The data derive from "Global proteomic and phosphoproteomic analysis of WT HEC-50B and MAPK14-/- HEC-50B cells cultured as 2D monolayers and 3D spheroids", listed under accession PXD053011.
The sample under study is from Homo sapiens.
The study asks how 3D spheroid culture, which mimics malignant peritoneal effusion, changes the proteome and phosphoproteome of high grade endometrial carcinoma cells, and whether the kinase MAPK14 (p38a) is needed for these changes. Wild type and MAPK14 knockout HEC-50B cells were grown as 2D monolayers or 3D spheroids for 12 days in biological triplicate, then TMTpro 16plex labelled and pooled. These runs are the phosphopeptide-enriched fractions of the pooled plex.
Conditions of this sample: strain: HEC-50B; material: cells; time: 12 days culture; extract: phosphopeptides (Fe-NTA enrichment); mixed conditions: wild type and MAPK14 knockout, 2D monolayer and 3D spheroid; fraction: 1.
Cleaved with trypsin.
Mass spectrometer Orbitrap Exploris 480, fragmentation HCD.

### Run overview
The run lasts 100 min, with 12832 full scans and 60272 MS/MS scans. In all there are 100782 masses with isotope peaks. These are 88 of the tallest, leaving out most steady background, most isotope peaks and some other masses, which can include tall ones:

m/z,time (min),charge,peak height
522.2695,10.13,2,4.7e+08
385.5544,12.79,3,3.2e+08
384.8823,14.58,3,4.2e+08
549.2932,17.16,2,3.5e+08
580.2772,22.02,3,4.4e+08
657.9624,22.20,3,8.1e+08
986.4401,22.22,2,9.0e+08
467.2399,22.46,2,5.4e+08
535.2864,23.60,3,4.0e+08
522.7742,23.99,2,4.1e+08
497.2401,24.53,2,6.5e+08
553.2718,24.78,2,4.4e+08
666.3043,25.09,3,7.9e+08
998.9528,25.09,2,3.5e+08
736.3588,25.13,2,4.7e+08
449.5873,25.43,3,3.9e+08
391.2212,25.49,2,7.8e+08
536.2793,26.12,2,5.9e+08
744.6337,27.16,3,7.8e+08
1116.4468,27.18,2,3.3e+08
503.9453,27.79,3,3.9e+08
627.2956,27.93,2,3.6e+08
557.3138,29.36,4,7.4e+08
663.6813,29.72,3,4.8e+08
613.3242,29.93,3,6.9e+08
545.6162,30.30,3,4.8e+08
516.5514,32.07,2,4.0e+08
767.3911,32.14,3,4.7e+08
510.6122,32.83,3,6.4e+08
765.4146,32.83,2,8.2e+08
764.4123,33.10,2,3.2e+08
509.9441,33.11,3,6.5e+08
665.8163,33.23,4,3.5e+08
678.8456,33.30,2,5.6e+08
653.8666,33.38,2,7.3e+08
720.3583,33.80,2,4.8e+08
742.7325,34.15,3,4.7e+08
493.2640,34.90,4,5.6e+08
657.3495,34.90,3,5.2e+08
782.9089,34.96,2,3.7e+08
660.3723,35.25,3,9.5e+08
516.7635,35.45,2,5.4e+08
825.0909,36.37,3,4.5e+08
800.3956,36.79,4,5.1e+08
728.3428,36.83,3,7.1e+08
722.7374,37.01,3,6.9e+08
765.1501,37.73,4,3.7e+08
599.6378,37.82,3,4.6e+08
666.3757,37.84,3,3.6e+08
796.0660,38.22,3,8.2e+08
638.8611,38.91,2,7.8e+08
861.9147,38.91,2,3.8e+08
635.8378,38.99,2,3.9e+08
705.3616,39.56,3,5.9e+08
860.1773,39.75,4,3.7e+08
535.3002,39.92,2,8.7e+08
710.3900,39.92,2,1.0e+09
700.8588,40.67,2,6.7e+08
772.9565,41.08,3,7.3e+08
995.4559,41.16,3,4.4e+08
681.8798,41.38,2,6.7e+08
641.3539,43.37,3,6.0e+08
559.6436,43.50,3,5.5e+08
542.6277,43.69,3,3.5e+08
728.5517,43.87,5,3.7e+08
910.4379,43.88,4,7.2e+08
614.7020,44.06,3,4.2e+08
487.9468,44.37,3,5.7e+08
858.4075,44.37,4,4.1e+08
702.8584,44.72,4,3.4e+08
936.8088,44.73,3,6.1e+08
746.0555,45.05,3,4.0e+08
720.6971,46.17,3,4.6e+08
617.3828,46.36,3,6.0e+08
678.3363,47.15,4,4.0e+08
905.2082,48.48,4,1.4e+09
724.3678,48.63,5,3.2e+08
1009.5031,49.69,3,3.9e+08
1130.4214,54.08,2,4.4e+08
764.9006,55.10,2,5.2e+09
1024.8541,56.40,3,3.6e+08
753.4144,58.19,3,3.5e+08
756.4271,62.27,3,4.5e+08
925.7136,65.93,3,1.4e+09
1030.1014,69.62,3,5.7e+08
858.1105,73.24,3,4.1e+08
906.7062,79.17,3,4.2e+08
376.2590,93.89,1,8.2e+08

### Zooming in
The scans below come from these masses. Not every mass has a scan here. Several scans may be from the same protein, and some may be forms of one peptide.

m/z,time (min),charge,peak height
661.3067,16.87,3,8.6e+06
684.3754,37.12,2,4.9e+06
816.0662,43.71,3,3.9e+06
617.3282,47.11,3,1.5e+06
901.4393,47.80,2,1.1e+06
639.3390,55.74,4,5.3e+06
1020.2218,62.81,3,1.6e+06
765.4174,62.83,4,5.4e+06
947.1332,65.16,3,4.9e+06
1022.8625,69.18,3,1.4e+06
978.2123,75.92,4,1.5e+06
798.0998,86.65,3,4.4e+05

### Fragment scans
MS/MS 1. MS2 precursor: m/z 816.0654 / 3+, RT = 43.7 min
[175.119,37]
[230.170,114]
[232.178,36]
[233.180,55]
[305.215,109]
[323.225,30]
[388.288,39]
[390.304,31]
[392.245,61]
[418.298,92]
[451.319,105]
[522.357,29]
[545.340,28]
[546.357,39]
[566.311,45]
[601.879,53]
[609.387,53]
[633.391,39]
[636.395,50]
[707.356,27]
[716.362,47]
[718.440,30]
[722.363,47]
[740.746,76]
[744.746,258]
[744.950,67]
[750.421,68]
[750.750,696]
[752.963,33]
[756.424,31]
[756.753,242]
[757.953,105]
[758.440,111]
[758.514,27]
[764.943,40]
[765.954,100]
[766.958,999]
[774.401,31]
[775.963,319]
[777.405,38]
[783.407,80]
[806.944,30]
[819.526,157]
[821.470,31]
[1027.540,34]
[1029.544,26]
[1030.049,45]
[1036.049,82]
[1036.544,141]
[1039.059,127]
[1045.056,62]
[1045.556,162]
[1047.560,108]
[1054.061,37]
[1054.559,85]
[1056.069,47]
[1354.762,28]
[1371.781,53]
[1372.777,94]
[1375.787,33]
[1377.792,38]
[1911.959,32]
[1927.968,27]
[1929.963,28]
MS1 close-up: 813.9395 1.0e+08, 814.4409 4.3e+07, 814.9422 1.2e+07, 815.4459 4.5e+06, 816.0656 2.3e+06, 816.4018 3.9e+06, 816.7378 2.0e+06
Peptide: (tmtpro)-SSSSS(ph)QES(ph)LNRPLSAK(tmtpro)
Posterior probability: 60%
Not ruled out: (tmtpro)-SSSS(ph)SQES(ph)LNRPLSAK(tmtpro), 25%
Positional isomers that this scan does not fully resolve.
Protein: CLIP-associating protein 1 (CLASP1, Q7Z460)
Ion assignments (first sequence): whole tag (305.215) | b1 (392.245) | y1 (451.319) | y2 (522.357) | y7++ (545.340) | b3 (566.311) | y8++ (601.879) | y3 (609.387) | y9-H3PO4++ (636.395) | b5-H3PO4 (722.363) | y11-H3PO4++ (764.943) | p-H3PO4+++ (783.407) | y5 (819.526)

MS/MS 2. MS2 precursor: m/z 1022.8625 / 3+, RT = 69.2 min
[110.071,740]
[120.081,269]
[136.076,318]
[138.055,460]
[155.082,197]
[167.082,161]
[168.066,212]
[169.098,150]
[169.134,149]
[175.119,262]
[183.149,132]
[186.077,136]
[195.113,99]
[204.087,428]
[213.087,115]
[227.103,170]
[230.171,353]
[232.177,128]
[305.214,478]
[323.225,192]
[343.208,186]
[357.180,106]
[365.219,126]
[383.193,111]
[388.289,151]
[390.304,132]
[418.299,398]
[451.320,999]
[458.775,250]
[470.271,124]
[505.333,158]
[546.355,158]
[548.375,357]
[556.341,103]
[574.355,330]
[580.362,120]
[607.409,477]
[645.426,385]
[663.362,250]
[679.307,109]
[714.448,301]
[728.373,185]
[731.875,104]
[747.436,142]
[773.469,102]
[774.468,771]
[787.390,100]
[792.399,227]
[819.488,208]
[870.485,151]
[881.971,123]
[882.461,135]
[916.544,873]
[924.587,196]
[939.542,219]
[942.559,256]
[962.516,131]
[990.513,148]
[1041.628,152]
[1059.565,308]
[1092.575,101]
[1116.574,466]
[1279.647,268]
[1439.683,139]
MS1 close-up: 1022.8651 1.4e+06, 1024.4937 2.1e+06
Peptide: (tmtpro)-LSS(ph)PLHFVNTHFNGAGSPPDGVK(tmtpro)
Posterior probability: 80%
Not ruled out: (tmtpro)-LSSPLHFVNTHFNGAGS(ph)PPDGVK(tmtpro), 5%
Positional isomers that this scan does not fully resolve.
Protein: Reticulophagy regulator 2 (RETREG2, Q8NC44)
Ion assignments (first sequence): H immonium (110.071) | F immonium (120.081) | whole tag (305.214) | a1 (390.304) | b1 (418.299) | y1 (451.320) | y6++ (458.775) | b2 (505.333) | b3-H3PO4 (574.355) | y3 (607.409) | b10-H2O++ (731.875) | y5 (819.488) | b5 (882.461) | y6 (916.544)
Another precursor seems to contribute: (tmtpro)-LQVEPAVDTSGVQC(cam)YGPGIEGQGVFR, charge 3, m/z 1023.19; its peaks: y1 (175.119) | b2 (546.355) | b3 (645.426) | y6 (663.362) | b4 (774.468) | y7 (792.399) | b6 (942.559) | b7 (1041.628) | y10 (1059.565) | y11 (1116.574) | y12 (1279.647) | y13 (1439.683)

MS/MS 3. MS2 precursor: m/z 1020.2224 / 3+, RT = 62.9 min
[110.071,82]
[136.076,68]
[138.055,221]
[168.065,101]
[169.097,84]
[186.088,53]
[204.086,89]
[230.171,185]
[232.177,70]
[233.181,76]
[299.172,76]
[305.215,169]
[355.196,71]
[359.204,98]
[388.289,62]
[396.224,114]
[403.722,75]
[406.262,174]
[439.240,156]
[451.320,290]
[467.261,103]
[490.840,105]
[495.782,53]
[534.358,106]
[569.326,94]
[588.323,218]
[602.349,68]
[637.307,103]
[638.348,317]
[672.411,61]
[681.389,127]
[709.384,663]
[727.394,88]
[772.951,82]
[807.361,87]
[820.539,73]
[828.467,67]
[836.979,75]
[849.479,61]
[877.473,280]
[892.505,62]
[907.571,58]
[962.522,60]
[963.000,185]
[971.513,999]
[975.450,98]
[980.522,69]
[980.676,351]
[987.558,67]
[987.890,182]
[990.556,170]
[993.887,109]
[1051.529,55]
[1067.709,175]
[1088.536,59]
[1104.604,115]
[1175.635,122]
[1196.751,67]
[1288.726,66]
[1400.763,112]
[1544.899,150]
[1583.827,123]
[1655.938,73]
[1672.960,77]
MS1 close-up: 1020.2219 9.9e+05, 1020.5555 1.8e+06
Peptide: (tmtpro)-TYS(ph)APAINAIQGGSFESPK(tmtpro)K(tmtpro)
Posterior probability: 99%
Protein: Oxysterol-binding protein-related protein 3 (OSBPL3, Q9H4L5)
Ion assignments: Y immonium (136.076) | int. AP (169.097) | int. NA (186.088) | int. AIN (299.172) | whole tag (305.215) | int. PAIN (396.224) | b1 (406.262) | y1 (451.320) | int. PAINA (467.261) | y3++ (490.840) | y4++ (534.358) | b2 (569.326) | b3-H3PO4 (638.348) | y6++ (672.411) | b4-H3PO4 (709.384) | y9++ (772.951) | b4 (807.361) | y10-NH3++ (828.467) | y10++ (836.979) | b6-H3PO4 (877.473) | b6 (975.450) | y3 (980.676) | p-H3PO4+++ (987.558) | p-H3PO4+++ isotope (987.890) | b7-H3PO4 (990.556) | y4 (1067.709) | b7 (1088.536) | b8-H3PO4 (1104.604) | b9-H3PO4 (1175.635) | y5 (1196.751) | b10-H3PO4 (1288.726) | y9 (1544.899) | y10-NH3 (1655.938) | y10 (1672.960)

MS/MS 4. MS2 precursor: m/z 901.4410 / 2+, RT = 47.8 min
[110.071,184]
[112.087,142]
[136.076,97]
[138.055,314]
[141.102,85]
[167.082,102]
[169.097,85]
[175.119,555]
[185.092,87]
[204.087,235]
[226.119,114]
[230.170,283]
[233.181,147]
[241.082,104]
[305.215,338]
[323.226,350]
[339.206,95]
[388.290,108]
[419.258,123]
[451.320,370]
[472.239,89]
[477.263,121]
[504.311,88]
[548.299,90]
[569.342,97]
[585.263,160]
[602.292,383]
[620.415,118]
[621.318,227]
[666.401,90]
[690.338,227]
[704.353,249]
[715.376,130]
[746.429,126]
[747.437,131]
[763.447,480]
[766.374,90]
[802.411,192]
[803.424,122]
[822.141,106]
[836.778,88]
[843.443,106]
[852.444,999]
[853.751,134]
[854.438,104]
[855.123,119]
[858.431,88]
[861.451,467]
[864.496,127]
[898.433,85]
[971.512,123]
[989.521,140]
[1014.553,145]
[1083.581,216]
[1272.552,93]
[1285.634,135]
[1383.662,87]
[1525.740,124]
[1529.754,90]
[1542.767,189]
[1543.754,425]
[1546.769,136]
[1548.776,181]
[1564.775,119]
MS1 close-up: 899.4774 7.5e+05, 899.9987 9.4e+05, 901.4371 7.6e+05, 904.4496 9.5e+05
Peptide: (tmtpro)-NSDS(ph)IVSLPQSDR
Posterior probability: 99%
Protein: CLIP-associating protein 1 (CLASP1, Q7Z460)
Ion assignments: R-NH3 immonium (112.087) | y1 (175.119) | whole tag (305.215) | int. LPQ (339.206) | b1 (419.258) | y5-NH3 (585.263) | y5 (602.292) | b3 (621.318) | b4-H3PO4 (690.338) | y6 (715.376) | y7 (802.411) | b5-H3PO4 (803.424) | p-H3PO4++ (852.444) | b7-H3PO4 (989.521) | y9 (1014.553) | y10-H3PO4 (1083.581) | y12-H3PO4 (1285.634)

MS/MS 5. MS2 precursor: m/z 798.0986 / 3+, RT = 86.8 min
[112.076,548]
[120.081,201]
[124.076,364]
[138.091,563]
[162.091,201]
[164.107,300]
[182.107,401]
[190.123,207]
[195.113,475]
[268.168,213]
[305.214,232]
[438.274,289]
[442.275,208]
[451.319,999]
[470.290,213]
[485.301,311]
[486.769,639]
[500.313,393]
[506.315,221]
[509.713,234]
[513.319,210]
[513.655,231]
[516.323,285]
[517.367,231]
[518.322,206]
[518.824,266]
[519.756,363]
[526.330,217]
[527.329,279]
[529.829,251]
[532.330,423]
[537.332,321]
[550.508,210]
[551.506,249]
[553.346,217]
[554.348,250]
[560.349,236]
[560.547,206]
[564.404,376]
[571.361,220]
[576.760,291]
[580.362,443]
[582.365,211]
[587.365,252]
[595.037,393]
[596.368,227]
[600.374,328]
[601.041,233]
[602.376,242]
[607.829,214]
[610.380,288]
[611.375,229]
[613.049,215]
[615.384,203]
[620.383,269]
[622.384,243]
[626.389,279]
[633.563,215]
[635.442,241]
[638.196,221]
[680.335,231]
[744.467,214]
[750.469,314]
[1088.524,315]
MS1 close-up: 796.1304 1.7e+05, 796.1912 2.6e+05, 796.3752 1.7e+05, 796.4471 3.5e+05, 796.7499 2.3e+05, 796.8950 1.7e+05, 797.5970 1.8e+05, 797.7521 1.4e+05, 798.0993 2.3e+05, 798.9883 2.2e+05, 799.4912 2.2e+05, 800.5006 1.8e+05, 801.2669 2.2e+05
Peptide: (tmtpro)-VLS(ph)TSTDLEAAVADALK(tmtpro)
Posterior probability: 35%
Not ruled out: (tmtpro)-VLST(ph)STDLEAAVADALK(tmtpro), 30%; (tmtpro)-VLSTS(ph)TDLEAAVADALK(tmtpro), 20%
Positional isomers that this scan does not fully resolve.
Protein: CLIP-associating protein 1 (CLASP1, Q7Z460)
Ion assignments (first sequence): whole tag (305.214) | y1 (451.319) | b2 (517.367) | y2 (564.404) | y3 (635.442) | y4 (750.469) | b7 (1088.524)

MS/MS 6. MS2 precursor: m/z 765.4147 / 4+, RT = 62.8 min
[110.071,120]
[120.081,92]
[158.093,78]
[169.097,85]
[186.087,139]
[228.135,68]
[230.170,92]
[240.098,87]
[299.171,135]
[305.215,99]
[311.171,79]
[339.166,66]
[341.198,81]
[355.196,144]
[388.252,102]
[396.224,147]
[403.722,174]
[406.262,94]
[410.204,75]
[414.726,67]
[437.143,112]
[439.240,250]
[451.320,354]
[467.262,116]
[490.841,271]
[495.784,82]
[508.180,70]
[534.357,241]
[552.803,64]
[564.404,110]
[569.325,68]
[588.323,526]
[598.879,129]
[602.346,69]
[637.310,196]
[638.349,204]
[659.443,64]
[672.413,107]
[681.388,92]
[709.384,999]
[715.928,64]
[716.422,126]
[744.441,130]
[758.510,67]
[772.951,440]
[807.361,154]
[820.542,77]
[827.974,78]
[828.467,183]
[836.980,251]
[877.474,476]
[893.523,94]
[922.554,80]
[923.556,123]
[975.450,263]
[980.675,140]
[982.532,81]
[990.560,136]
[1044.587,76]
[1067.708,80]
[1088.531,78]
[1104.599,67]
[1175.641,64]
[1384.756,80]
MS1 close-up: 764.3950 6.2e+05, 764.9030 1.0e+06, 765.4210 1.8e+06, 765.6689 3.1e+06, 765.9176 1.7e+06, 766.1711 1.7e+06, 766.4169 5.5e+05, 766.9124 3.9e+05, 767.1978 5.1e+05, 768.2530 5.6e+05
Same neutral mass as scan 3, at another charge and at about the same time. The peaks in common include scan 3's y1, y3, y3++, y4, y4++, y6++, y9++ and y10++.
Peptide: (tmtpro)-TYS(ph)APAINAIQGGSFESPK(tmtpro)K(tmtpro)
Posterior probability: 98%
Protein: Oxysterol-binding protein-related protein 3 (OSBPL3, Q9H4L5)
Ion assignments: F immonium (120.081) | int. NA-CO (158.093) | int. AP (169.097) | int. NA (186.087) | int. IN (228.135) | int. AIN (299.171) | whole tag (305.215) | int. PAIN (396.224) | b1 (406.262) | y1 (451.320) | int. PAINA (467.262) | y3++ (490.841) | y4++ (534.357) | b2 (569.325) | y5++ (598.879) | b3-H3PO4 (638.349) | y6++ (672.413) | b4-H3PO4 (709.384) | y7++ (715.928) | y8++ (744.441) | y9++ (772.951) | b4 (807.361) | y10-H2O++ (827.974) | y10-NH3++ (828.467) | y10++ (836.980) | b6-H3PO4 (877.474) | y11++ (893.523) | b6 (975.450) | y3 (980.675) | b7-H3PO4 (990.560) | y4 (1067.708) | b7 (1088.531) | b8-H3PO4 (1104.599) | b9-H3PO4 (1175.641)

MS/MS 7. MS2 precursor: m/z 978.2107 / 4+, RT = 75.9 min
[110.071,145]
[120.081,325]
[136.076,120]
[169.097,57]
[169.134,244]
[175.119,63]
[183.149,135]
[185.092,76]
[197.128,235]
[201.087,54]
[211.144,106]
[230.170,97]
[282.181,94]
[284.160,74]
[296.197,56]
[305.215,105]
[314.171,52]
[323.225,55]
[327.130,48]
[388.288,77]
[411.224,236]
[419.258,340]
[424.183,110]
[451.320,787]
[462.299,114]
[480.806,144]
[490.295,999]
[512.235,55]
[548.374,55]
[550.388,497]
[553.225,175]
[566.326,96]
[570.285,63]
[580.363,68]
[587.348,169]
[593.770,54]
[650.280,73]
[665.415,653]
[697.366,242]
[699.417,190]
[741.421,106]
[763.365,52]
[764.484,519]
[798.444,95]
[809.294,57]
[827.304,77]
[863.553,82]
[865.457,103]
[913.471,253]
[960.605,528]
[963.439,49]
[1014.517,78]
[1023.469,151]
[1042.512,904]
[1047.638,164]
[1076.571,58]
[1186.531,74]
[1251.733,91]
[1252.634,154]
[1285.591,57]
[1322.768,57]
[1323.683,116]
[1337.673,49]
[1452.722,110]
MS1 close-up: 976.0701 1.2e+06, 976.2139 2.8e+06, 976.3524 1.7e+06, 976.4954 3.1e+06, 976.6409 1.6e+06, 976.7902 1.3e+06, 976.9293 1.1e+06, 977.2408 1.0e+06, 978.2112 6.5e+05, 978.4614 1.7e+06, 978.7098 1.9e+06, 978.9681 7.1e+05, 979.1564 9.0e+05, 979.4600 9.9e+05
Peptide: (tmtpro)-NAPPGGDEPLAETES(ph)ES(ph)EAELAGFSPVVDVK(tmtpro)
Posterior probability: 50%
Not ruled out: (tmtpro)-NAPPGGDEPLAET(ph)ES(ph)ESEAELAGFSPVVDVK(tmtpro), 25%; (tmtpro)-NAPPGGDEPLAET(ph)ESES(ph)EAELAGFSPVVDVK(tmtpro), 20%
Positional isomers that this scan does not fully resolve.
Protein: Reticulophagy regulator 2 (RETREG2, Q8NC44)
Ion assignments (first sequence): F immonium (120.081) | int. AP (169.097) | int. PV-CO (169.134) | int. PL-CO (183.149) | int. SP (185.092) | int. PV (197.128) | int. AE (201.087) | int. PL (211.144) | int. PLA (282.181) | int. SPV (284.160) | int. PVV (296.197) | whole tag (305.215) | int. LAE (314.171) | int. PGGD (327.130) | int. EPLA (411.224) | b1 (419.258) | int. PPGGD (424.183) | y1 (451.320) | a2 (462.299) | y6++ (480.806) | b2 (490.295) | y2 (550.388) | int. PPGGDE (553.225) | b3 (587.348) | y3 (665.415) | b5 (741.421) | y4 (764.484) | b6 (798.444) | y5 (863.553) | b7 (913.471) | y6 (960.605) | a8 (1014.517) | b8 (1042.512) | y7 (1047.638) | y9 (1251.733) | y10 (1322.768) | b11 (1323.683) | b12 (1452.722)

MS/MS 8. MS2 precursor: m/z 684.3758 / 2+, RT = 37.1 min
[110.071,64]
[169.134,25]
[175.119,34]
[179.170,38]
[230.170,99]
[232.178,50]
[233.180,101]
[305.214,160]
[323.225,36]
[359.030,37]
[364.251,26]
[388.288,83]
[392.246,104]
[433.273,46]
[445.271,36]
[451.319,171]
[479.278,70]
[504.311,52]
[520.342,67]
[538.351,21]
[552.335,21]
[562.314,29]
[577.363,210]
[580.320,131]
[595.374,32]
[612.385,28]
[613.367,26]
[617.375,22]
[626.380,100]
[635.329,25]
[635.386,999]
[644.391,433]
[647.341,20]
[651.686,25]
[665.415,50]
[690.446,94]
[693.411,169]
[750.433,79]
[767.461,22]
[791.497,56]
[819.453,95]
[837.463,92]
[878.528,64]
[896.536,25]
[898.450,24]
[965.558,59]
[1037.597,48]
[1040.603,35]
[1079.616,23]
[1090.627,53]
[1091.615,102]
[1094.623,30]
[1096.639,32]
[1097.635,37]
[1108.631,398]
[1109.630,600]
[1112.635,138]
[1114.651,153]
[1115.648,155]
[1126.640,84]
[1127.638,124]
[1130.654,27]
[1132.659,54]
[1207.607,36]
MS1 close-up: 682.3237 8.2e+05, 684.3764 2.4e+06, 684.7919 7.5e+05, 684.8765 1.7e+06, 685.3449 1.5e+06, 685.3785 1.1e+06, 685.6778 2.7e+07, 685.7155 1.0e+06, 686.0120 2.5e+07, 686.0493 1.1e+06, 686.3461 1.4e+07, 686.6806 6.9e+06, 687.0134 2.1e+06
Peptide: (tmtpro)-SSTLGS(ph)K(tmtpro)
Posterior probability: 99%
Protein: CLIP-associating protein 1 (CLASP1, Q7Z460) (or a close relative)
Ion assignments: whole tag (305.214) | a1 (364.251) | b1 (392.246) | y1 (451.319) | b2 (479.278) | y2-H3PO4 (520.342) | a3 (552.335) | b3-H2O (562.314) | y3-H3PO4 (577.363) | b3 (580.320) | p-H3PO4++ (635.386) | a4 (665.415) | y4-H3PO4 (690.446) | b4 (693.411) | b5 (750.433) | y5-H3PO4 (791.497) | b6-H3PO4 (819.453) | y6-H3PO4 (878.528)

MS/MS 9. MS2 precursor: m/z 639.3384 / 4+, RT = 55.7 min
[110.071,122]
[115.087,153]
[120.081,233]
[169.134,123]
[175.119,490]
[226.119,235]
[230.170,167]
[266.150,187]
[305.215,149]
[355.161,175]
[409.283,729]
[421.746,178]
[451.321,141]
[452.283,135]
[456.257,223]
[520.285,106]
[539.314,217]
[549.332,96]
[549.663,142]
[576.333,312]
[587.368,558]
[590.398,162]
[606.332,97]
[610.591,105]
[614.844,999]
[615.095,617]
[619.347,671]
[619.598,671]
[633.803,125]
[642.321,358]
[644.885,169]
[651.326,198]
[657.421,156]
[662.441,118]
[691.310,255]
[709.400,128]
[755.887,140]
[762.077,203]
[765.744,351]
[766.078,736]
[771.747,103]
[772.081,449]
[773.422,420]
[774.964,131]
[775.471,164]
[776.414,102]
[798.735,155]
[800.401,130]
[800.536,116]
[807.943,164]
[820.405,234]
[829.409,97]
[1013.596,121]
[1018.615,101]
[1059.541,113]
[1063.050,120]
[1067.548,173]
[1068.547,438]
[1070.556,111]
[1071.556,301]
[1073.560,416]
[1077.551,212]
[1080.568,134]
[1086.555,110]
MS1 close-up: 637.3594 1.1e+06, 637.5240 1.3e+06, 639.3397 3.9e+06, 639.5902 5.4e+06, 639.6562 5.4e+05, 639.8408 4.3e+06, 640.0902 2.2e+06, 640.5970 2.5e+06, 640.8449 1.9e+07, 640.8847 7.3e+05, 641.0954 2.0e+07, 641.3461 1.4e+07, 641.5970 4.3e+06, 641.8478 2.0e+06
Peptide: (tmtpro)-FSFRS(ph)QEDLNEPIK(tmtpro)R
Posterior probability: 99%
Protein: CLIP-associating protein 1 (CLASP1, Q7Z460)
Ion assignments: F immonium (120.081) | y1 (175.119) | whole tag (305.215) | y4++ (409.283) | b4++ (421.746) | b1 (452.283) | b5-H3PO4++ (456.257) | b6-H3PO4++ (520.285) | b2 (539.314) | y7++ (587.368) | y2-NH3 (590.398) | p-H3PO4++++ (614.844) | p-H3PO4++++ isotope (615.095) | b8-H3PO4++ (642.321) | y8++ (644.885) | b8++ (691.310) | y9++ (709.400) | b10-H3PO4++ (755.887) | y4-NH3 (800.536) | y11-H3PO4++ (807.943) | b11-H3PO4++ (820.405)

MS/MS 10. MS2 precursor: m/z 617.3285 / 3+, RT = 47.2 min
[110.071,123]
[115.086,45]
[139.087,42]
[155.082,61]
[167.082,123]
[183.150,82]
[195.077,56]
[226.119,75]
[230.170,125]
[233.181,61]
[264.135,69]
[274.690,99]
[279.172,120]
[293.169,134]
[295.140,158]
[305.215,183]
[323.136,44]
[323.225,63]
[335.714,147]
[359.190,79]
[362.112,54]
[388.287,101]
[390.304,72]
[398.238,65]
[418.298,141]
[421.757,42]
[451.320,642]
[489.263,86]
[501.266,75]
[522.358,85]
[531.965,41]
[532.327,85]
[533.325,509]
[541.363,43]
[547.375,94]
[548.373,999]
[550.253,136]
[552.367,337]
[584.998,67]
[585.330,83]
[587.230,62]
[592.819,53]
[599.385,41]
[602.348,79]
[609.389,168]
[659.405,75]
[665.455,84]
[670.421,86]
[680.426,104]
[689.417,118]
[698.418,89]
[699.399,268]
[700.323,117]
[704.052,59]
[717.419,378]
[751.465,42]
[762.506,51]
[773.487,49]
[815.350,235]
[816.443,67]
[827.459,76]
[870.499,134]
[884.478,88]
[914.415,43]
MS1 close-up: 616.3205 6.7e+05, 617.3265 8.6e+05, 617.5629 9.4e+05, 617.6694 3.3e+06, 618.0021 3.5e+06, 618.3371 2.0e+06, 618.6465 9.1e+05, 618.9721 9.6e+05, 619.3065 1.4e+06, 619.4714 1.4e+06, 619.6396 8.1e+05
Peptide: (tmtpro)-S(ph)DIDVNAAASAK(tmtpro)
Posterior probability: 90%
Protein: CLIP-associating protein 1 (CLASP1, Q7Z460)
Ion assignments: whole tag (305.215) | y1 (451.320) | b2-H3PO4 (489.263) | y2 (522.358) | b3-H3PO4 (602.348) | y3 (609.389) | y4 (680.426) | b3 (700.323) | y5 (751.465) | b4 (815.350) | b5-H3PO4 (816.443) | b5 (914.415)

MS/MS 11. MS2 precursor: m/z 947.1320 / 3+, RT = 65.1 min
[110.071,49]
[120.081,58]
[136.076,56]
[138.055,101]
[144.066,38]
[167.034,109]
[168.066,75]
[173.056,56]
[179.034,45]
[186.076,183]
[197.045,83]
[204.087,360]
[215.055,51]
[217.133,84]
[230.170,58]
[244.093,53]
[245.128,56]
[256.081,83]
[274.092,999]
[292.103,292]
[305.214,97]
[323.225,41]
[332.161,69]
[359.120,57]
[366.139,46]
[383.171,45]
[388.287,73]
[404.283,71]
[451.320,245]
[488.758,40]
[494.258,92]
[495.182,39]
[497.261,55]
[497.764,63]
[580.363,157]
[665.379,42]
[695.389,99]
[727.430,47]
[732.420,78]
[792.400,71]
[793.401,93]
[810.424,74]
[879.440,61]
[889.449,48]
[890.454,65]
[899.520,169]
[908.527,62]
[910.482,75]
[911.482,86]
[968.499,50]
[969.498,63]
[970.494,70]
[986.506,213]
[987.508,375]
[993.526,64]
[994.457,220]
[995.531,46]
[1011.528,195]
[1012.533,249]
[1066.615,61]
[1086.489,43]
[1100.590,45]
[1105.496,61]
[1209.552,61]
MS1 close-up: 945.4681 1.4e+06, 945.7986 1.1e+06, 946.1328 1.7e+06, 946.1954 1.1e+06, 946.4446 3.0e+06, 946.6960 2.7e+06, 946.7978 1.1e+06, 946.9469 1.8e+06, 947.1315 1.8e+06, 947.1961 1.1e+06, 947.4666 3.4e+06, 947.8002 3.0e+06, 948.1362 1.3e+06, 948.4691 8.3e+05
Peptide: (tmtpro)-VSSSSGTTPFSSAAALPPGS(ph)YASLGR
Posterior probability: 55%
Not ruled out: (tmtpro)-VSSSSGTTPFSSAAALPPGSYAS(ph)LGR, 35%
Positional isomers that this scan does not fully resolve.
Protein: CLIP-associating protein 1 (CLASP1, Q7Z460)
Ion assignments (first sequence): F immonium (120.081) | Y immonium (136.076) | whole tag (305.214) | b1 (404.283) | b4 (665.379) | y8-H3PO4 (792.400) | y9-H3PO4 (889.449) | b7 (910.482) | b7 isotope (911.482) | y10-H3PO4 (986.506) | b8-H2O (993.526) | b8 (1011.528) | y25-H2O++ (1209.552)

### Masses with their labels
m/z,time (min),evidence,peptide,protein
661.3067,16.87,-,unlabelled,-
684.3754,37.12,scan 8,(tmtpro)-SSTLGS(ph)K(tmtpro),CLASP1 (or a close relative)
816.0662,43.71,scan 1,(tmtpro)-SSSSS(ph)QES(ph)LNRPLSAK(tmtpro) (site uncertain),CLASP1
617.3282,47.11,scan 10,(tmtpro)-S(ph)DIDVNAAASAK(tmtpro),CLASP1
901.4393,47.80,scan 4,(tmtpro)-NSDS(ph)IVSLPQSDR,CLASP1
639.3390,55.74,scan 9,(tmtpro)-FSFRS(ph)QEDLNEPIK(tmtpro)R,CLASP1
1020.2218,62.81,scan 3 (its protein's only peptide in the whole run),(tmtpro)-TYS(ph)APAINAIQGGSFESPK(tmtpro)K(tmtpro),OSBPL3 (rests on one peptide)
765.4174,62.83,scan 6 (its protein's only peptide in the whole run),(tmtpro)-TYS(ph)APAINAIQGGSFESPK(tmtpro)K(tmtpro),OSBPL3 (rests on one peptide)
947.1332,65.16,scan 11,(tmtpro)-VSSSSGTTPFSSAAALPPGS(ph)YASLGR (site uncertain),CLASP1
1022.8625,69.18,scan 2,(tmtpro)-LSS(ph)PLHFVNTHFNGAGSPPDGVK(tmtpro) (site uncertain),RETREG2
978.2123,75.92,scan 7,(tmtpro)-NAPPGGDEPLAETES(ph)ES(ph)EAELAGFSPVVDVK(tmtpro) (site uncertain),RETREG2
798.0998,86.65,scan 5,(tmtpro)-VLS(ph)TSTDLEAAVADALK(tmtpro) (site uncertain),CLASP1

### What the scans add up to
- Scans 1, 4, 5, 8, 9, 10 and 11: 7 peptides of CLIP-associating protein 1 (CLASP1, Q7Z460). These scans cover residues 280-286, 542-570, 600-611, 614-639, 793-809 and 1192-1206 of its 1538 residues. 1 of the peptides could also come from a close relative.
- Scans 2 and 7: 2 peptides of Reticulophagy regulator 2 (RETREG2, Q8NC44). These scans cover residues 267-297 and 401-423 of its 543 residues.